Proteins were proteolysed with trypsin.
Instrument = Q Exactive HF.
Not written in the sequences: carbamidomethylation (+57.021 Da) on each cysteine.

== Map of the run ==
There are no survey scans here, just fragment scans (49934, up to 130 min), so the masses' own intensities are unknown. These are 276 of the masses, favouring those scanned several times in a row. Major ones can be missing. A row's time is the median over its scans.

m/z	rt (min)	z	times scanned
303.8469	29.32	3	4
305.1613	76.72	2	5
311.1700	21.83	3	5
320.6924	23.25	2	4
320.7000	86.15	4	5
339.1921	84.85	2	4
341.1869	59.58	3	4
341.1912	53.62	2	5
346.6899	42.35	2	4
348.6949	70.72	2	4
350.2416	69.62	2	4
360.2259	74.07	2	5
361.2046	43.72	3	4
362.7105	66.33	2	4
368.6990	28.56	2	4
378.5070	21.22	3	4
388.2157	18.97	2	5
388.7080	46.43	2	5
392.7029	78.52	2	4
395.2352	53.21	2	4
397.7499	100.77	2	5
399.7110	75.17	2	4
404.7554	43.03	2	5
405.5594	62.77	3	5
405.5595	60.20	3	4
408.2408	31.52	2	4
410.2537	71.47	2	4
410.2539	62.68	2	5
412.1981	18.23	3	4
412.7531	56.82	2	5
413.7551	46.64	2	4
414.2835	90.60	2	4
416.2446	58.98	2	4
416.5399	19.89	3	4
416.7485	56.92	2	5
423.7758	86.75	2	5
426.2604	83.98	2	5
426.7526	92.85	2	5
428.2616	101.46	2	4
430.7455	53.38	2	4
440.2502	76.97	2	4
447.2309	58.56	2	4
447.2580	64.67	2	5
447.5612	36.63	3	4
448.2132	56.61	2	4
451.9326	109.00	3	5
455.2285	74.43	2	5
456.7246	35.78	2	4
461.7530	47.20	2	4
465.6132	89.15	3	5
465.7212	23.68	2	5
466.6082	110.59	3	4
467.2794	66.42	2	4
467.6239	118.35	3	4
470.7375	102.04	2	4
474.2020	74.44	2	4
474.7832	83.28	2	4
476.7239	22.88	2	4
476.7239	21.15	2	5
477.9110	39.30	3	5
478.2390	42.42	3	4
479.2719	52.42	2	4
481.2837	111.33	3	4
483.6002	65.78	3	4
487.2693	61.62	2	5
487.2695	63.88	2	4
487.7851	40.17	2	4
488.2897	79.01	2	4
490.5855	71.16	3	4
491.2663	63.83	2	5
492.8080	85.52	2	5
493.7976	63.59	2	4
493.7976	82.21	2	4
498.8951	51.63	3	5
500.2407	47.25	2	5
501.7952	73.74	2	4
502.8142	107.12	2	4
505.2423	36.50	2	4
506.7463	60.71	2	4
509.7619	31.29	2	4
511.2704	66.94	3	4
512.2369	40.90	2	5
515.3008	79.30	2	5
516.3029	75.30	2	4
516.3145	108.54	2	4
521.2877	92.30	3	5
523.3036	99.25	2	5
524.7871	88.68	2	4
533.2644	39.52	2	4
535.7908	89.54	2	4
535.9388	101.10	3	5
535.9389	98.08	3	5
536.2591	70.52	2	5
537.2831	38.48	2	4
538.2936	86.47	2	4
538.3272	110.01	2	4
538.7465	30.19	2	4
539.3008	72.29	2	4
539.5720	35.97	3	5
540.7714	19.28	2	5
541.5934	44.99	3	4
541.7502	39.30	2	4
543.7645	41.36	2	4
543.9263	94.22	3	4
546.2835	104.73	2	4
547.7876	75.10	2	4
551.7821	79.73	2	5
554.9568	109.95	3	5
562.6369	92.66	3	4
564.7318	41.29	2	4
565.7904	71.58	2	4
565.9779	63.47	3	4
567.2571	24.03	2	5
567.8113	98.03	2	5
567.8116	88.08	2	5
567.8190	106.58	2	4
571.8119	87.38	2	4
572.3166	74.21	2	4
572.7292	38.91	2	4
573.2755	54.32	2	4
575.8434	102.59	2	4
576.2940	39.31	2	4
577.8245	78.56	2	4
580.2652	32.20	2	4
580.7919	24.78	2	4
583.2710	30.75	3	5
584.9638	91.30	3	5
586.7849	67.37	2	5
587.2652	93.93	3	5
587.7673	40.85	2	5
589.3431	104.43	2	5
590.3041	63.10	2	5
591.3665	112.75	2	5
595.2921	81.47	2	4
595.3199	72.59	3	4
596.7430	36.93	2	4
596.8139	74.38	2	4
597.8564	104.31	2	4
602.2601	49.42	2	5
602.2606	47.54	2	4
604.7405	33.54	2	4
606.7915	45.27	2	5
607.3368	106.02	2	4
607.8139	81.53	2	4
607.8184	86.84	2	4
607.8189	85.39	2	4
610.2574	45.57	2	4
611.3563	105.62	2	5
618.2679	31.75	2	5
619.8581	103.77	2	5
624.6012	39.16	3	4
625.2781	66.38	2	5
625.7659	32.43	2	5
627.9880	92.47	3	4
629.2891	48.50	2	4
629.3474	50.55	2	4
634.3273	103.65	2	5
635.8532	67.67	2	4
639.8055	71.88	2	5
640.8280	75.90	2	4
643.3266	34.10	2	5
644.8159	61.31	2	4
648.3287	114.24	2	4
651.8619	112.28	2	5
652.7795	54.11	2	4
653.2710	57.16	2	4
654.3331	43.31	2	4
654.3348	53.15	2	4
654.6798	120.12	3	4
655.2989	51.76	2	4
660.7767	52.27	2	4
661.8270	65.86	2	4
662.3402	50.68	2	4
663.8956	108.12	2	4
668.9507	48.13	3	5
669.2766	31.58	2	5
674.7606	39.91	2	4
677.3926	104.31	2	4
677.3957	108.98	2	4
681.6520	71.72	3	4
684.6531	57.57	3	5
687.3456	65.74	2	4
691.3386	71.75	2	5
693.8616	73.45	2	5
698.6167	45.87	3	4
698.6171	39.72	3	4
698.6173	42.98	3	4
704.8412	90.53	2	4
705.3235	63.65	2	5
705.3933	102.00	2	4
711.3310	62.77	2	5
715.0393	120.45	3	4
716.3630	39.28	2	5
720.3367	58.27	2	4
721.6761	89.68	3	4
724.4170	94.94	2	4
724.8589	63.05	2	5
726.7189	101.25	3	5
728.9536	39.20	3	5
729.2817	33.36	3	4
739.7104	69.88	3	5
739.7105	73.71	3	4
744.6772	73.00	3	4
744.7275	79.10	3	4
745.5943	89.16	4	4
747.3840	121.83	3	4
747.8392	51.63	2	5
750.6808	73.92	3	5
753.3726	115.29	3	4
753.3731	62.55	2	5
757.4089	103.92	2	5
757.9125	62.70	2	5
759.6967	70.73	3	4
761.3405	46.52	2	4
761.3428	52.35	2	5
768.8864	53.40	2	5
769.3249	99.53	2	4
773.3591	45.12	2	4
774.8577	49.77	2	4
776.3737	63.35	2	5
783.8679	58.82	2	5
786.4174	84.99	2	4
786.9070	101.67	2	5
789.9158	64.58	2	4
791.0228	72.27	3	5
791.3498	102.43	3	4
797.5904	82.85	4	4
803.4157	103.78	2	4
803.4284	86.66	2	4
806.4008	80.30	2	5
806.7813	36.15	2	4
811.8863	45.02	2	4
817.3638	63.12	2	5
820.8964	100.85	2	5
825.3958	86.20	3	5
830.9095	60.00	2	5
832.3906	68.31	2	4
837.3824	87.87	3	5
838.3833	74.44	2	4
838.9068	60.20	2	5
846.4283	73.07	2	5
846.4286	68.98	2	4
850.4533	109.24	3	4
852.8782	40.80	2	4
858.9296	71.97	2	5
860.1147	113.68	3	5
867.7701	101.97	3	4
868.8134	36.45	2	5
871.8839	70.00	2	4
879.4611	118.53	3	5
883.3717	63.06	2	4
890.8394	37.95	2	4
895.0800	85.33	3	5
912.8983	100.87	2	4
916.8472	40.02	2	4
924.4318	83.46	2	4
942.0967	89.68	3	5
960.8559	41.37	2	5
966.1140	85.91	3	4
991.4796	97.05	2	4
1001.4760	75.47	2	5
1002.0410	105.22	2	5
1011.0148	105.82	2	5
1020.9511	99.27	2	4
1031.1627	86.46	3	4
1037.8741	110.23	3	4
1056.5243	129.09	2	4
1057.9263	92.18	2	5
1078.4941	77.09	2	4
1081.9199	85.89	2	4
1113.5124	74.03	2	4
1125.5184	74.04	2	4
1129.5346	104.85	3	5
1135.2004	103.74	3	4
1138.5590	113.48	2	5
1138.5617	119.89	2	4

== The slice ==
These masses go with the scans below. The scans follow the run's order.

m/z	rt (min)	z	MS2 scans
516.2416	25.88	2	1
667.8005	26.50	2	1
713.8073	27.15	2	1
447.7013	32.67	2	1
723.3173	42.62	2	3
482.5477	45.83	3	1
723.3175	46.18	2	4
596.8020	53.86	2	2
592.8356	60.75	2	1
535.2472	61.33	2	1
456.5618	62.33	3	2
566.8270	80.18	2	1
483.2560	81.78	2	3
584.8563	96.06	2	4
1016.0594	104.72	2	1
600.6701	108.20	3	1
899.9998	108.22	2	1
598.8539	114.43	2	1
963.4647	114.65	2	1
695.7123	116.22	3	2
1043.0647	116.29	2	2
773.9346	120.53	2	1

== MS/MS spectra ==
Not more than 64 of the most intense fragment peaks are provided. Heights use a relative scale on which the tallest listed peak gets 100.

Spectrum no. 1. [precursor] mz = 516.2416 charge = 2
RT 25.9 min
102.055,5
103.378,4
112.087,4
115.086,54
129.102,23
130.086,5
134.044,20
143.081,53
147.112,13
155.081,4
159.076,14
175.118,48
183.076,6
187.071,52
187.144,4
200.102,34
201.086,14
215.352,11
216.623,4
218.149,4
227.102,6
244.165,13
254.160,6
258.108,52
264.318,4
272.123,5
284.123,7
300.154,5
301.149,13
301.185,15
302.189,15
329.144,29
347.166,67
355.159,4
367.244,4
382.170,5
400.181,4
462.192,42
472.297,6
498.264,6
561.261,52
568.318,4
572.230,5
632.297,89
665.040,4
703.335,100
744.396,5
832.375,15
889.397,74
Top candidate: AAGEAAVDGDR
Reliability: confident, 99%
Labelled peaks: y1 = 175.118; y3 = 347.166; y4 = 462.192; y5 = 561.261; y6 = 632.297; y7 = 703.335; y8 = 832.375; y9 = 889.397; b2 = 143.081; b3 = 200.102; b4 = 329.144; b5 = 400.181; b5-H2O = 382.170; a2 = 115.086; a4 = 301.149; int. GE-CO = 159.076; int. EA-H2O = 183.076; int. GE = 187.071; int. EA = 201.086; int. AGE = 258.108; int. EAA = 272.123; imm. E = 102.055; imm. R-NH3 = 112.087

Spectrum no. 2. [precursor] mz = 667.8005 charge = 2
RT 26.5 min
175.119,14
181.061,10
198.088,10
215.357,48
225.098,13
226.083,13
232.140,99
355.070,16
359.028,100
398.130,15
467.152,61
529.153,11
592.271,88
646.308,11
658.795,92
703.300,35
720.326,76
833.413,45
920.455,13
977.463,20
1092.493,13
Top candidate: QNDGSLQGSTDGR
Reliability: confident, 99%
Labelled peaks: y1 = 175.119; y2 = 232.140; y6 = 592.271; y7 = 720.326; y8 = 833.413; y9 = 920.455; y10 = 977.463; y11 = 1092.493; y7-NH3 = 703.300; b2-H2O = 225.098; b2-NH3 = 226.083; b4-NH3 = 398.130; precursor-H2O 2+ = 658.795

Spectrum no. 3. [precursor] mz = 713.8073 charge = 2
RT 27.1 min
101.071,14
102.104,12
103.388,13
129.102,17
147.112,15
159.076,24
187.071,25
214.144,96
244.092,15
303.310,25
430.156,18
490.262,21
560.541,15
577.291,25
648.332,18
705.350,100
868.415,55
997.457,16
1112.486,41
Top candidate: DAQDEYGASSQQK
Reliability: confident, 99%
Labelled peaks: y1 = 147.112; y4 = 490.262; y5 = 577.291; y6 = 648.332; y7 = 705.350; y8 = 868.415; y9 = 997.457; y10 = 1112.486; b2 = 187.071; b4 = 430.156; y1-H2O = 129.102; a2 = 159.076; int. QD = 244.092; imm. Q = 101.071

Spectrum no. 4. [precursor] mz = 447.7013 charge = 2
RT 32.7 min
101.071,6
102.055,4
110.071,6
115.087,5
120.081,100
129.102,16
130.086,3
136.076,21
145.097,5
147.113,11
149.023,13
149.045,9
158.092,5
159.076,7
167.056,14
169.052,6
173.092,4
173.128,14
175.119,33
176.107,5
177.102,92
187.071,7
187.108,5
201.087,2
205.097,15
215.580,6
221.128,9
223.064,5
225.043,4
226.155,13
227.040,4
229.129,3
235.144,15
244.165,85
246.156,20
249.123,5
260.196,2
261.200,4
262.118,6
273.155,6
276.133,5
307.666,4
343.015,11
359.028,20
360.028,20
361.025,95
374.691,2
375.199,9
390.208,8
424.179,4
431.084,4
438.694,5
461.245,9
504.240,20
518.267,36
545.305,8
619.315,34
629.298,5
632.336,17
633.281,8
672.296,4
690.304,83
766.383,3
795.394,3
Top candidate: GFGEEEAR
Reliability: confident, 99%
Labelled peaks: y1 = 175.119; y2 = 246.156; y3 = 375.199; y4 = 504.240; y5 = 633.281; y6 = 690.304; b2 = 205.097; b3 = 262.118; y1-NH3 = 158.092; y2-NH3 = 229.129; y6-H2O = 672.296; a2 = 177.102; precursor-H2O 2+ = 438.694; imm. E = 102.055; imm. F = 120.081

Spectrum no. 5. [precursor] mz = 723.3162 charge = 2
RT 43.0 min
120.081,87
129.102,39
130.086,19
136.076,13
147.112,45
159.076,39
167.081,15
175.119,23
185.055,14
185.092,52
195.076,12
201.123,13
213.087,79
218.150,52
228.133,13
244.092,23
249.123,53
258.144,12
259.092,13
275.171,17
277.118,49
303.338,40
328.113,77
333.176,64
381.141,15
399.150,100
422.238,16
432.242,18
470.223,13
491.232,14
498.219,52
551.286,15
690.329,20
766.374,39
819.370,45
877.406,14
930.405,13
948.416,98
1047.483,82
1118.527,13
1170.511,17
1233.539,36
Top candidate: DPDAVEEEEVDAK
Reliability: confident, 99%
Labelled peaks: y1 = 147.112; y2 = 218.150; y3 = 333.176; y4 = 432.242; y6 = 690.329; y7 = 819.370; y8 = 948.416; y9 = 1047.483; y10 = 1118.527; y11 = 1233.539; b2 = 213.087; b3 = 328.113; b4 = 399.150; b5 = 498.219; y1-H2O = 129.102; y1-NH3 = 130.086; y2-NH3 = 201.123; y8-H2O = 930.405; b2-H2O = 195.076; b4-H2O = 381.141; a2 = 185.092; a5 = 470.223; int. EE = 259.092

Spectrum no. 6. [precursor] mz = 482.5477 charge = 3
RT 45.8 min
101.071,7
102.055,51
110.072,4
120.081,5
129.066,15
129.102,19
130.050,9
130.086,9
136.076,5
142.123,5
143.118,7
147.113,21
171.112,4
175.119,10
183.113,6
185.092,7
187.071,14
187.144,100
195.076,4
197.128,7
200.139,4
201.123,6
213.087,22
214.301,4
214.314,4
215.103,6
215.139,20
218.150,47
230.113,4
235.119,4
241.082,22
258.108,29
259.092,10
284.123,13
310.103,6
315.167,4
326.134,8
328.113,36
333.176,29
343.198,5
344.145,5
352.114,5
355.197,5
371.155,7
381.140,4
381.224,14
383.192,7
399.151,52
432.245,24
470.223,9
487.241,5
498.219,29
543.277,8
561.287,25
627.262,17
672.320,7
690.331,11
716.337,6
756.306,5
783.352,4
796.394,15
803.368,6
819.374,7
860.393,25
Same neutral mass as scan 5, in a different charge state, but 3 min later. Recurring here: that scan's b4, b5, y1, y2, y3, y4, y6 and y7.
Top candidate: DPDAVEEEEVDAK
Reliability: confident, 99%
Labelled peaks: y1 = 147.113; y2 = 218.150; y3 = 333.176; y4 = 432.245; y5 = 561.287; y6 = 690.331; y7 = 819.374; b2 = 213.087; b3 = 328.113; b4 = 399.151; b5 = 498.219; b6 = 627.262; b7 = 756.306; y1-H2O = 129.102; y1-NH3 = 130.086; y2-H2O = 200.139; y2-NH3 = 201.123; y3-H2O = 315.167; y5-H2O = 543.277; y6-H2O = 672.320; b2-H2O = 195.076; b3-H2O = 310.103; b4-H2O = 381.140; a2 = 185.092; a4 = 371.155; a5 = 470.223; int. AV-CO = 143.118; int. AV = 171.112; int. DA = 187.071; int. VD = 215.103; int. EE-H2O = 241.082; int. EE = 259.092; int. PDA = 284.123; int. EVD-H2O = 326.134; int. EVD = 344.145; int. PDAV = 383.192; imm. E = 102.055

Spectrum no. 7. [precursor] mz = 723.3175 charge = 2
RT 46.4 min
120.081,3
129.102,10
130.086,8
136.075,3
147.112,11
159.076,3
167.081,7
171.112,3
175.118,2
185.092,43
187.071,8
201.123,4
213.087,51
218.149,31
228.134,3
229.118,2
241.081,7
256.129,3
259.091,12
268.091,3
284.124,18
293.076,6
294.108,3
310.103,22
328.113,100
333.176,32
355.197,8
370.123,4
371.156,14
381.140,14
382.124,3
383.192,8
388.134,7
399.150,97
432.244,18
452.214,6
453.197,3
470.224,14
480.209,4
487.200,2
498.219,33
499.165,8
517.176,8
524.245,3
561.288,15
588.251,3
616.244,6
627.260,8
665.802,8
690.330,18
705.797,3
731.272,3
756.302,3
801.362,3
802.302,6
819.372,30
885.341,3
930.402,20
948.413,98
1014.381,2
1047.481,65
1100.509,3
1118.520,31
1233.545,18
Same neutral mass as scan 6, in a different charge state. Recurring here: scan 6's b7, y1, y2, y3, y4, y5, y6 and y7.
Top candidate: DPDAVEEEEVDAK
Reliability: confident, 99%
Labelled peaks: y1 = 147.112; y2 = 218.149; y3 = 333.176; y4 = 432.244; y5 = 561.288; y6 = 690.330; y7 = 819.372; y8 = 948.413; y9 = 1047.481; y9 2+ = 524.245; y10 = 1118.520; y11 = 1233.545; y12 2+ = 665.802; b2 = 213.087; b3 = 328.113; b4 = 399.150; b5 = 498.219; b6 = 627.260; b7 = 756.302; b8 = 885.341; b9 = 1014.381; y1-H2O = 129.102; y1-NH3 = 130.086; y2-NH3 = 201.123; y7-H2O = 801.362; y8-H2O = 930.402; y10-H2O = 1100.509; b3-H2O = 310.103; b4-H2O = 381.140; b5-H2O = 480.209; a2 = 185.092; a4 = 371.156; a5 = 470.224; int. DA-CO = 159.076; int. AV = 171.112; int. DA = 187.071; int. VE = 229.118; int. EE-H2O = 241.081; int. EE = 259.091; int. PDA = 284.124; int. EEE-H2O = 370.123; int. PDAV = 383.192; int. EEE = 388.134; int. VEEE = 487.200; int. EEEE = 517.176

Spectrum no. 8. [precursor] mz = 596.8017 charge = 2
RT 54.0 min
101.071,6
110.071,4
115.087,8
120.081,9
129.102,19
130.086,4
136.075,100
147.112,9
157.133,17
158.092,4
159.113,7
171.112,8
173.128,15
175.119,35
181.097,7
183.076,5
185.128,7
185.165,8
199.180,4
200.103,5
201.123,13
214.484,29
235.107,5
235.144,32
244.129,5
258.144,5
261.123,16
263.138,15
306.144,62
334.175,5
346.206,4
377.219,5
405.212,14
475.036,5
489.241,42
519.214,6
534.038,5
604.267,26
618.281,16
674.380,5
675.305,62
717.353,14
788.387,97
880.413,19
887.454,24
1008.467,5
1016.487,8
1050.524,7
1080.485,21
Top candidate: AAYVLADANER
Reliability: confident, 99%
Labelled peaks: y1 = 175.119; y4 = 489.241; y5 = 604.267; y6 = 675.305; y7 = 788.387; y8 = 887.454; y9 = 1050.524; b3 = 306.144; b4 = 405.212; y1-NH3 = 158.092; a2 = 115.087; a4 = 377.219; int. LA-CO = 157.133; int. LA = 185.128; int. AY = 235.107; int. YV-CO = 235.144; int. YV = 263.138; int. AYV = 334.175; imm. Y = 136.075

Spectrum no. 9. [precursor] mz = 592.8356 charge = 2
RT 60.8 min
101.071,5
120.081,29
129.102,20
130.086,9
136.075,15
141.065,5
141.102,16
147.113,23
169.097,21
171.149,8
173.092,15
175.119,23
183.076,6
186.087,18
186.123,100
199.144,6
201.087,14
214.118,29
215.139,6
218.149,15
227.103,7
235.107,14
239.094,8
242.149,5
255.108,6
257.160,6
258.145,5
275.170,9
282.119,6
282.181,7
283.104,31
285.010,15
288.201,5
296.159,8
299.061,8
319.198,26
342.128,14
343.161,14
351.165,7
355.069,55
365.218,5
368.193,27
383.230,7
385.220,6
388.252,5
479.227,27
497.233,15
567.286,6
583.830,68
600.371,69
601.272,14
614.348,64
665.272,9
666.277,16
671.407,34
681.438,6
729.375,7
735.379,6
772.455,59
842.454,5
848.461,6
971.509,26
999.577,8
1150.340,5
Top candidate: QGGGLTAPALTAK
Reliability: confident, 99%
Labelled peaks: y1 = 147.113; y2 = 218.149; y3 = 319.198; y6 = 600.371; y7 = 671.407; y8 = 772.455; y11 = 999.577; b2 = 186.087; y1-H2O = 129.102; y1-NH3 = 130.086; b4-H2O = 282.119; b4-NH3 = 283.104; b6-NH3 = 497.233; b7-H2O = 567.286; b9-H2O = 735.379; b10-H2O = 848.461; a1 = 101.071; precursor-H2O 2+ = 583.830; int. PAL = 282.181; int. LTAP = 383.230

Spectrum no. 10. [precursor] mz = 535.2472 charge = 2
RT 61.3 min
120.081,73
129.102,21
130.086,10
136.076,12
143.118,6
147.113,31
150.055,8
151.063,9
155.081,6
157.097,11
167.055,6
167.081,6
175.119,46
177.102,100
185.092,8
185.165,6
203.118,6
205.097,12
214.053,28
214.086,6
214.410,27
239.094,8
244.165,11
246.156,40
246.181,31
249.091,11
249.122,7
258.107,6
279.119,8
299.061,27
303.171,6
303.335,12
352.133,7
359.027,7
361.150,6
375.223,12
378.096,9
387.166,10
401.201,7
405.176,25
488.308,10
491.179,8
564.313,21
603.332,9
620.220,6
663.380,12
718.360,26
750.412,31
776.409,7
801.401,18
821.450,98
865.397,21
Top candidate: GFM[+15.9949]DDIEVK
Reliability: confident, 99%
Labelled peaks: y1 = 147.113; y2 = 246.181; y3 = 375.223; y4 = 488.308; y5 = 603.332; y6 = 718.360; y7 = 865.397; b2 = 205.097; b3 = 352.133; y1-H2O = 129.102; y1-NH3 = 130.086; y7-CH4SO = 801.401; a2 = 177.102; int. M[+15.9949]DD = 378.096; int. M[+15.9949]DDI = 491.179; imm. F = 120.081

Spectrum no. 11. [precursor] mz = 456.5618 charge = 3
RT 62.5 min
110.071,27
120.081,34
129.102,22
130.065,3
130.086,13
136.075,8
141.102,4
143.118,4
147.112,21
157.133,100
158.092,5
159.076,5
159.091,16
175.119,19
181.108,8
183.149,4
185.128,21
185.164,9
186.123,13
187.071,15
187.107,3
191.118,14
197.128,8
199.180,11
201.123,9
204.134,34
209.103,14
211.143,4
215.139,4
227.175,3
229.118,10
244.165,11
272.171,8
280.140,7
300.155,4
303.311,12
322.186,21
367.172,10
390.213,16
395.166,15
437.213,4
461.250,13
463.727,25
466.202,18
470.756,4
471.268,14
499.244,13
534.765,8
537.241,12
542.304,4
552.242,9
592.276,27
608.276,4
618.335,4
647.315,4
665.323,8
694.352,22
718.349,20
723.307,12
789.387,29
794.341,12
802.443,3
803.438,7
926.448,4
Top candidate: ALDAAHAAADAWGK
Reliability: confident, 99%
Labelled peaks: y1 = 147.112; y2 = 204.134; y3 = 390.213; y4 = 461.250; y6 = 647.315; y7 = 718.349; y8 = 789.387; y9 = 926.448; y9 2+ = 463.727; y10 2+ = 499.244; y11 2+ = 534.765; y12 2+ = 592.276; b2 = 185.128; b3 = 300.155; y1-H2O = 129.102; y1-NH3 = 130.086; y2-H2O = 186.123; y2-NH3 = 187.107; a2 = 157.133; int. DA-CO = 159.076; int. AH-CO = 181.108; int. DA = 187.071; int. LD-CO = 201.123; int. AH = 209.103; int. LD = 229.118; int. AAH = 280.140; int. DAAH = 395.166; imm. H = 110.071; imm. W = 159.091

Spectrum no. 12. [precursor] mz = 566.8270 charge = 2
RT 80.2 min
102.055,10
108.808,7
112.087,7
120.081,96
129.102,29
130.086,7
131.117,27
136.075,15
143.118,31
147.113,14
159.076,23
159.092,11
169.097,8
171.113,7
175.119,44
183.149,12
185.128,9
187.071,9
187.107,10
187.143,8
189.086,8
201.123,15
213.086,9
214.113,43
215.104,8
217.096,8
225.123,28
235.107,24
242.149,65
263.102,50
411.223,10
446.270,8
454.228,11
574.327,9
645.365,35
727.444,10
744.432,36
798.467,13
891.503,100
Top candidate: LQFVAQGLTR
Reliability: confident, 99%
Labelled peaks: y1 = 175.119; y4 = 446.270; y5 = 574.327; y6 = 645.365; y7 = 744.432; y8 = 891.503; b2 = 242.149; b2-NH3 = 225.123; int. VA-CO = 143.118; int. VA = 171.113; imm. R-NH3 = 112.087; imm. F = 120.081

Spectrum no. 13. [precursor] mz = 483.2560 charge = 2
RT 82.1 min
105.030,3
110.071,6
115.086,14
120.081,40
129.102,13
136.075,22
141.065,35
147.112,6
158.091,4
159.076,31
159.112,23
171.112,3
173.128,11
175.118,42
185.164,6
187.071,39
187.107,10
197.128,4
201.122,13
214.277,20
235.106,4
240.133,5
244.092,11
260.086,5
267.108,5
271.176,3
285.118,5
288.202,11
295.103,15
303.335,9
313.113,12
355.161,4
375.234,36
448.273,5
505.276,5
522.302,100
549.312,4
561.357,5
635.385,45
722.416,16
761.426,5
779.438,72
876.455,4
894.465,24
Top candidate: ADGSLFSIR
Reliability: confident, 99%
Labelled peaks: y1 = 175.118; y2 = 288.202; y3 = 375.234; y4 = 522.302; y5 = 635.385; y6 = 722.416; y7 = 779.438; y8 = 894.465; b2 = 187.071; b3 = 244.092; y1-NH3 = 158.091; y2-NH3 = 271.176; y4-NH3 = 505.276; y7-H2O = 761.426; y8-H2O = 876.455; b4-H2O = 313.113; a2 = 159.076; int. SL-CO = 173.128; int. SL = 201.122; int. FS = 235.106; int. DGS = 260.086; imm. F = 120.081

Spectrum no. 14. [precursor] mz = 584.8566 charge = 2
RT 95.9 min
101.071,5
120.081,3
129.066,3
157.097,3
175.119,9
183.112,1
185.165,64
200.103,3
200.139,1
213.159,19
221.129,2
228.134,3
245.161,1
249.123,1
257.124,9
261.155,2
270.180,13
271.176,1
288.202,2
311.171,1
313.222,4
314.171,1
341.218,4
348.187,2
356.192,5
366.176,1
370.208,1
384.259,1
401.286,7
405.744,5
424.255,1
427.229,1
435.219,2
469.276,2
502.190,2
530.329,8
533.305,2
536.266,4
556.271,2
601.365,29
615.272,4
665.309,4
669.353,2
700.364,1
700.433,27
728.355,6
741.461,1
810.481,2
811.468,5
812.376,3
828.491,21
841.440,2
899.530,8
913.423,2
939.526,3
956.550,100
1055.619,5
Top candidate: LVGAQVAELIR
Reliability: confident, 99%
Labelled peaks: y1 = 175.119; y2 = 288.202; y3 = 401.286; y4 = 530.329; y5 = 601.365; y6 = 700.433; y7 = 828.491; y8 = 899.530; y9 = 956.550; y10 = 1055.619; b2 = 213.159; b3 = 270.180; b4 = 341.218; b5 = 469.276; y2-NH3 = 271.176; y3-NH3 = 384.259; y7-H2O = 810.481; y7-NH3 = 811.468; y7-H2O 2+ = 405.744; y9-NH3 = 939.526; a2 = 185.165; a4 = 313.222; int. GA = 129.066; int. VG = 157.097; int. AQ = 200.103; int. QV-CO = 200.139; int. QV = 228.134; int. GAQ = 257.124; int. AEL = 314.171; int. VGAQ = 356.192; int. AQVA = 370.208; imm. Q = 101.071

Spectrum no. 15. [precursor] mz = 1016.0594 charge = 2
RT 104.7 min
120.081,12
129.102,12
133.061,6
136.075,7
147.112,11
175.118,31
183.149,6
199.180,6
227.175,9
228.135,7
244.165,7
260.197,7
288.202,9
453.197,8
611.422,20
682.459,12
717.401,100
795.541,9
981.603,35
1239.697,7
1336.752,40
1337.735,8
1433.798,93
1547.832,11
Top candidate: LLEQNPPEEGEIAPILLR
Reliability: confident, 99%
Labelled peaks: y1 = 175.118; y2 = 288.202; y5 = 611.422; y6 = 682.459; y7 = 795.541; y9 = 981.603; y11 = 1239.697; y12 = 1336.752; y13 = 1433.798; y13 2+ = 717.401; y14 = 1547.832; b2 = 227.175; a2 = 199.180; int. PPEE = 453.197

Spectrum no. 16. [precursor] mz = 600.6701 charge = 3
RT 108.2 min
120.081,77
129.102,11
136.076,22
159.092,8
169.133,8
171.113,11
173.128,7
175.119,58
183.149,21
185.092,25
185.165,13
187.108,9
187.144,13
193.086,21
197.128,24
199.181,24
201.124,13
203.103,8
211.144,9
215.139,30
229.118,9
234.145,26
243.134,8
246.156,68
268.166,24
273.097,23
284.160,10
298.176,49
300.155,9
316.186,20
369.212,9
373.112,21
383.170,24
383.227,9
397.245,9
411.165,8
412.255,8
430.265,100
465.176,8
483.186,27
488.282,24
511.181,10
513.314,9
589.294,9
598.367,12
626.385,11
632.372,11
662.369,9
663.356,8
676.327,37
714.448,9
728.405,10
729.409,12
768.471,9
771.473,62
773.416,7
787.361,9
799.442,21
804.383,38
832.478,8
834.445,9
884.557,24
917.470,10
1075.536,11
Top candidate: ITLSVPLSAIQSEVDAR picked at isotope +1
Reliability: confident, 99%
Labelled peaks: y1 = 175.119; y2 = 246.156; y5 = 589.294; y6 = 676.327; y7 = 804.383; y8 = 917.470; y10 = 1075.536; b2 = 215.139; y7-NH3 = 787.361; y16-H2O 2+ = 834.445; b2-H2O = 197.128; b4-H2O = 397.245; a2 = 187.144; int. SVP = 284.160; int. PLS = 298.176; int. PLSA = 369.212

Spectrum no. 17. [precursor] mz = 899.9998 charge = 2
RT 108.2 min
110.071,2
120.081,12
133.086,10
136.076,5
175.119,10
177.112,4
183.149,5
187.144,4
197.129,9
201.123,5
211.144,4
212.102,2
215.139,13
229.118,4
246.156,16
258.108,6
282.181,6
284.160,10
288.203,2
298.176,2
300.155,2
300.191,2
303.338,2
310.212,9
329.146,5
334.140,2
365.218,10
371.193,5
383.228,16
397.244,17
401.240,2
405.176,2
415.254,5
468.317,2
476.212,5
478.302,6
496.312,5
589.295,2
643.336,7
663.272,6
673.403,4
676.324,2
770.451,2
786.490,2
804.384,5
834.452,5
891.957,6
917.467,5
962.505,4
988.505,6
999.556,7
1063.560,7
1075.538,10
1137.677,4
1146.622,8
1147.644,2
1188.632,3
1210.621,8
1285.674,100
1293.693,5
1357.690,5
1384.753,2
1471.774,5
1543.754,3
Top candidate: ITLSVPLSAIQSEVDAR
Reliability: confident, 99%
Labelled peaks: y1 = 175.119; y2 = 246.156; y5 = 589.295; y6 = 676.324; y7 = 804.384; y8 = 917.467; y9 = 988.505; y10 = 1075.538; y11 = 1188.632; y12 = 1285.674; y12 2+ = 643.336; y13 = 1384.753; y14 = 1471.774; b2 = 215.139; b4 = 415.254; y16-H2O 2+ = 834.452; b2-H2O = 197.129; b3-H2O = 310.212; b4-H2O = 397.244; b5-H2O = 496.312; a2 = 187.144; int. PL-CO = 183.149; int. LS = 201.123; int. PL = 211.144; int. EV = 229.118; int. LSV-H2O = 282.181; int. SVP = 284.160; int. PLS = 298.176; int. LSV = 300.191; int. TLSV = 401.240
Likely also present: AAIDAFFTQTNLM[+15.9949]ALR (2+, m/z 899.96): y2 = 288.203; b4 = 371.193; y8 = 962.505; y9 = 1063.560; y10 = 1210.621; y11 = 1357.690; y13 = 1543.754

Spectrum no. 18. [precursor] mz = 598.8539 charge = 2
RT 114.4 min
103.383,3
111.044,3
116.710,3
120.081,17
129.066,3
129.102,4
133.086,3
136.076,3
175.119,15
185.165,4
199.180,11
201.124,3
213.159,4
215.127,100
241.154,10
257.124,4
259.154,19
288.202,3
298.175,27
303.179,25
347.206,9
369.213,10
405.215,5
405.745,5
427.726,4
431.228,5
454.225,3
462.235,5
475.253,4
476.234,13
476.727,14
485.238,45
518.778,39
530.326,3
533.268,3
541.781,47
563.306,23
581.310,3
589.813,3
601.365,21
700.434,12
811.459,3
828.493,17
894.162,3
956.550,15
Relative to scan 14, the neutral mass is about 27.99 Da heavier. Recurring here: that scan's y1, y2, y4, y5, y6, y7 and y9. Shifted by that mass: that scan's b2 to 241.154, b3 to 298.175, b4 to 369.213.
Top candidate: [+27.9949]-LVGAQVAELIR
Reliability: probable, 90%
Labelled peaks: y1 = 175.119; y2 = 288.202; y4 = 530.326; y5 = 601.365; y6 = 700.434; y7 = 828.493; y9 = 956.550; b2 = 241.154; b3 = 298.175; b4 = 369.213; y7-NH3 = 811.459; y7-H2O 2+ = 405.745; a2 = 213.159; int. GAQ = 257.124

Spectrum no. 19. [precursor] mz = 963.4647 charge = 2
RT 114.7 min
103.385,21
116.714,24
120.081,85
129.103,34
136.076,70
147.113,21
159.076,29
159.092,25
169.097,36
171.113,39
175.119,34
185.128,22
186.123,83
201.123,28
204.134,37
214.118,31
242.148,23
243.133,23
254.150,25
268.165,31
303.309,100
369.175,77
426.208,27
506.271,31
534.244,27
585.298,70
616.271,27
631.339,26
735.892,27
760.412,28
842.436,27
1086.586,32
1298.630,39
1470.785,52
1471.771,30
Top candidate: not identified

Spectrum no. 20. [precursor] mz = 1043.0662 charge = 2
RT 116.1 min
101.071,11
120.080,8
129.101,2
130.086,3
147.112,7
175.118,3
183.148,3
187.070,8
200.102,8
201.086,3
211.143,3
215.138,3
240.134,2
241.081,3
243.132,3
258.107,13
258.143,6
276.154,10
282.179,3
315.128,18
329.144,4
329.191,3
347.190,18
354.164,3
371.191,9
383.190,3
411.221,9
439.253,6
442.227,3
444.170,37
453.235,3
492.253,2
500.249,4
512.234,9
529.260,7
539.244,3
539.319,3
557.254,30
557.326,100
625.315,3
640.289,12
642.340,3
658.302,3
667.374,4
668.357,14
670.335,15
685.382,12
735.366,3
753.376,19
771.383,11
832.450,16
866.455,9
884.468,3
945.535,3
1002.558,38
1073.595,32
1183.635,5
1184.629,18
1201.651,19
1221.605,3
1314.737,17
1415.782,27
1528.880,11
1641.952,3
Top candidate: DAQELLTLQAGLFQPLAEK
Reliability: confident, 99%
Labelled peaks: y1 = 147.112; y2 = 276.154; y3 = 347.190; y5 = 557.326; y6 = 685.382; y7 = 832.450; y8 = 945.535; y9 = 1002.558; y10 = 1073.595; y11 = 1201.651; y12 = 1314.737; y13 = 1415.782; y15 = 1641.952; b2 = 187.070; b3 = 315.128; b4 = 444.170; b5 = 557.254; b6 = 670.335; b7 = 771.383; b8 = 884.468; y1-H2O = 129.101; y1-NH3 = 130.086; y2-H2O = 258.143; y5-H2O = 539.319; y6-H2O = 667.374; y6-NH3 = 668.357; y11-H2O = 1183.635; y11-NH3 = 1184.629; b5-H2O = 539.244; b7-H2O = 753.376; b8-H2O = 866.455; a5 = 529.260; a6 = 642.340; int. PL-CO = 183.148; int. AQ = 200.102; int. AE = 201.086; int. PL = 211.143; int. LT = 215.138; int. EL = 243.132; int. QE = 258.107; int. PLA = 282.179; int. AQE = 329.144; int. QEL = 371.191; int. PLAE = 411.221; int. AQEL = 442.227; imm. Q = 101.071; imm. F = 120.080

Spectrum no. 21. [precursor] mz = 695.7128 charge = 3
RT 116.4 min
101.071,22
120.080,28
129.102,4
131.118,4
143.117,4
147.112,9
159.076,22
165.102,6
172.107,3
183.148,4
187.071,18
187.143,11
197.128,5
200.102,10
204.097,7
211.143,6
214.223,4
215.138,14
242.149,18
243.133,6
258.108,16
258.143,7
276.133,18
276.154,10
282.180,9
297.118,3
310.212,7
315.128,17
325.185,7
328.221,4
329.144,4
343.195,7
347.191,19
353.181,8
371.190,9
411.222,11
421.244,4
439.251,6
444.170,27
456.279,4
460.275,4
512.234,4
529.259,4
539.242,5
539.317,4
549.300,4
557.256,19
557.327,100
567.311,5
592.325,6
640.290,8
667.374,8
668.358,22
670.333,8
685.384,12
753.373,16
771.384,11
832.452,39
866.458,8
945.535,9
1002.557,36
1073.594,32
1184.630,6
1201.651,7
The same neutral mass as scan 20, at another charge and at about the same time. Shared peaks include that scan's y3, y5, y6, y7, y8, y9, y10 and y11.
Top candidate: DAQELLTLQAGLFQPLAEK
Reliability: confident, 99%
Labelled peaks: y1 = 147.112; y2 = 276.154; y3 = 347.191; y4 = 460.275; y5 = 557.327; y6 = 685.384; y6 2+ = 343.195; y7 = 832.452; y8 = 945.535; y9 = 1002.557; y10 = 1073.594; y11 = 1201.651; b2 = 187.071; b3 = 315.128; b4 = 444.170; b5 = 557.256; b6 = 670.333; b7 = 771.384; y1-H2O = 129.102; y2-H2O = 258.143; y5-H2O = 539.317; y6-H2O = 667.374; y6-NH3 = 668.358; y11-NH3 = 1184.630; y11-H2O 2+ = 592.325; b3-H2O = 297.118; b5-H2O = 539.242; b7-H2O = 753.373; b8-H2O = 866.458; a2 = 159.076; a5 = 529.259; int. AQ-CO = 172.107; int. PL-CO = 183.148; int. LT-CO = 187.143; int. LT-H2O = 197.128; int. AQ = 200.102; int. PL = 211.143; int. LT = 215.138; int. LQ = 242.149; int. EL = 243.133; int. QE = 258.108; int. FQ = 276.133; int. PLA = 282.180; int. LLT-H2O = 310.212; int. LLT = 328.221; int. AQE = 329.144; int. QEL-H2O = 353.181; int. QEL = 371.190; int. PLAE = 411.222; int. LTLQ = 456.279; imm. Q = 101.071; imm. F = 120.080

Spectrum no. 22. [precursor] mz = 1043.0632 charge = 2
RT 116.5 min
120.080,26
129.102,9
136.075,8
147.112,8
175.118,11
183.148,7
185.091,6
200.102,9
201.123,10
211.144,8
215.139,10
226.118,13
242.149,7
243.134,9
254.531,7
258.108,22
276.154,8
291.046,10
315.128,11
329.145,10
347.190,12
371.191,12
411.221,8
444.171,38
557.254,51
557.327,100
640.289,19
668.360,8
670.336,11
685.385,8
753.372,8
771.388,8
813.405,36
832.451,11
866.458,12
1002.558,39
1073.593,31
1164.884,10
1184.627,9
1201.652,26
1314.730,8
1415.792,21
The same neutral mass as scan 21, at another charge and at about the same time. Shared peaks include that scan's y2, y3, y5, y6, y7, y9, y10 and y11.
Top candidate: DAQELLTLQAGLFQPLAEK
Reliability: confident, 99%
Labelled peaks: y1 = 147.112; y2 = 276.154; y3 = 347.190; y5 = 557.327; y6 = 685.385; y7 = 832.451; y9 = 1002.558; y10 = 1073.593; y11 = 1201.652; y12 = 1314.730; y13 = 1415.792; b3 = 315.128; b4 = 444.171; b5 = 557.254; b6 = 670.336; b7 = 771.388; y1-H2O = 129.102; y6-NH3 = 668.360; y11-NH3 = 1184.627; b7-H2O = 753.372; b8-H2O = 866.458; int. PL-CO = 183.148; int. AQ = 200.102; int. PL = 211.144; int. LT = 215.139; int. QP = 226.118; int. LQ = 242.149; int. EL = 243.134; int. QE = 258.108; int. AQE = 329.145; int. QEL = 371.191; int. PLAE = 411.221; imm. F = 120.080

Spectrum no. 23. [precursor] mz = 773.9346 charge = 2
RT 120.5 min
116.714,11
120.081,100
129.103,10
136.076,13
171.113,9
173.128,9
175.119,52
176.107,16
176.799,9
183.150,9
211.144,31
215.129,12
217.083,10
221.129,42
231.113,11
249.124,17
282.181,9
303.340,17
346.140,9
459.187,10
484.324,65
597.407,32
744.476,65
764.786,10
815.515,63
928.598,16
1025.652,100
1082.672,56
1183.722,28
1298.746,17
Top candidate: FTDTGPLAFLPLVR
Reliability: confident, 99%
Labelled peaks: y1 = 175.119; y4 = 484.324; y5 = 597.407; y6 = 744.476; y7 = 815.515; y8 = 928.598; y9 = 1025.652; y10 = 1082.672; y11 = 1183.722; y12 = 1298.746; b2 = 249.124; b2-H2O = 231.113; b3-H2O = 346.140; a2 = 221.129; int. PL-CO = 183.150; int. PL = 211.144; int. TD = 217.083; int. PLA = 282.181; imm. F = 120.081

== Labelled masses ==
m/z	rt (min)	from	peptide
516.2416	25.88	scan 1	AAGEAAVDGDR
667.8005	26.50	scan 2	QNDGSLQGSTDGR
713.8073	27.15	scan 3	DAQDEYGASSQQK
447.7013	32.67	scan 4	GFGEEEAR
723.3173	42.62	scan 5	DPDAVEEEEVDAK
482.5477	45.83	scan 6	DPDAVEEEEVDAK
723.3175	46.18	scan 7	DPDAVEEEEVDAK
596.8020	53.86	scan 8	AAYVLADANER
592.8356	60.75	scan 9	QGGGLTAPALTAK
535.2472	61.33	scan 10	GFM[+15.9949]DDIEVK
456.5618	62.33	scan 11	ALDAAHAAADAWGK
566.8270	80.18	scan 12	LQFVAQGLTR
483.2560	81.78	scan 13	ADGSLFSIR
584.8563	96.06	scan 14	LVGAQVAELIR
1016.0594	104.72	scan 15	LLEQNPPEEGEIAPILLR
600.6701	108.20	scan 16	ITLSVPLSAIQSEVDAR picked at isotope +1
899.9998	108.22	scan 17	ITLSVPLSAIQSEVDAR
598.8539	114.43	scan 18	[+27.9949]-LVGAQVAELIR
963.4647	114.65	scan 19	not assigned
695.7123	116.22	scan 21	DAQELLTLQAGLFQPLAEK
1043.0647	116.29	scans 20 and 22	DAQELLTLQAGLFQPLAEK
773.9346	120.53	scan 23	FTDTGPLAFLPLVR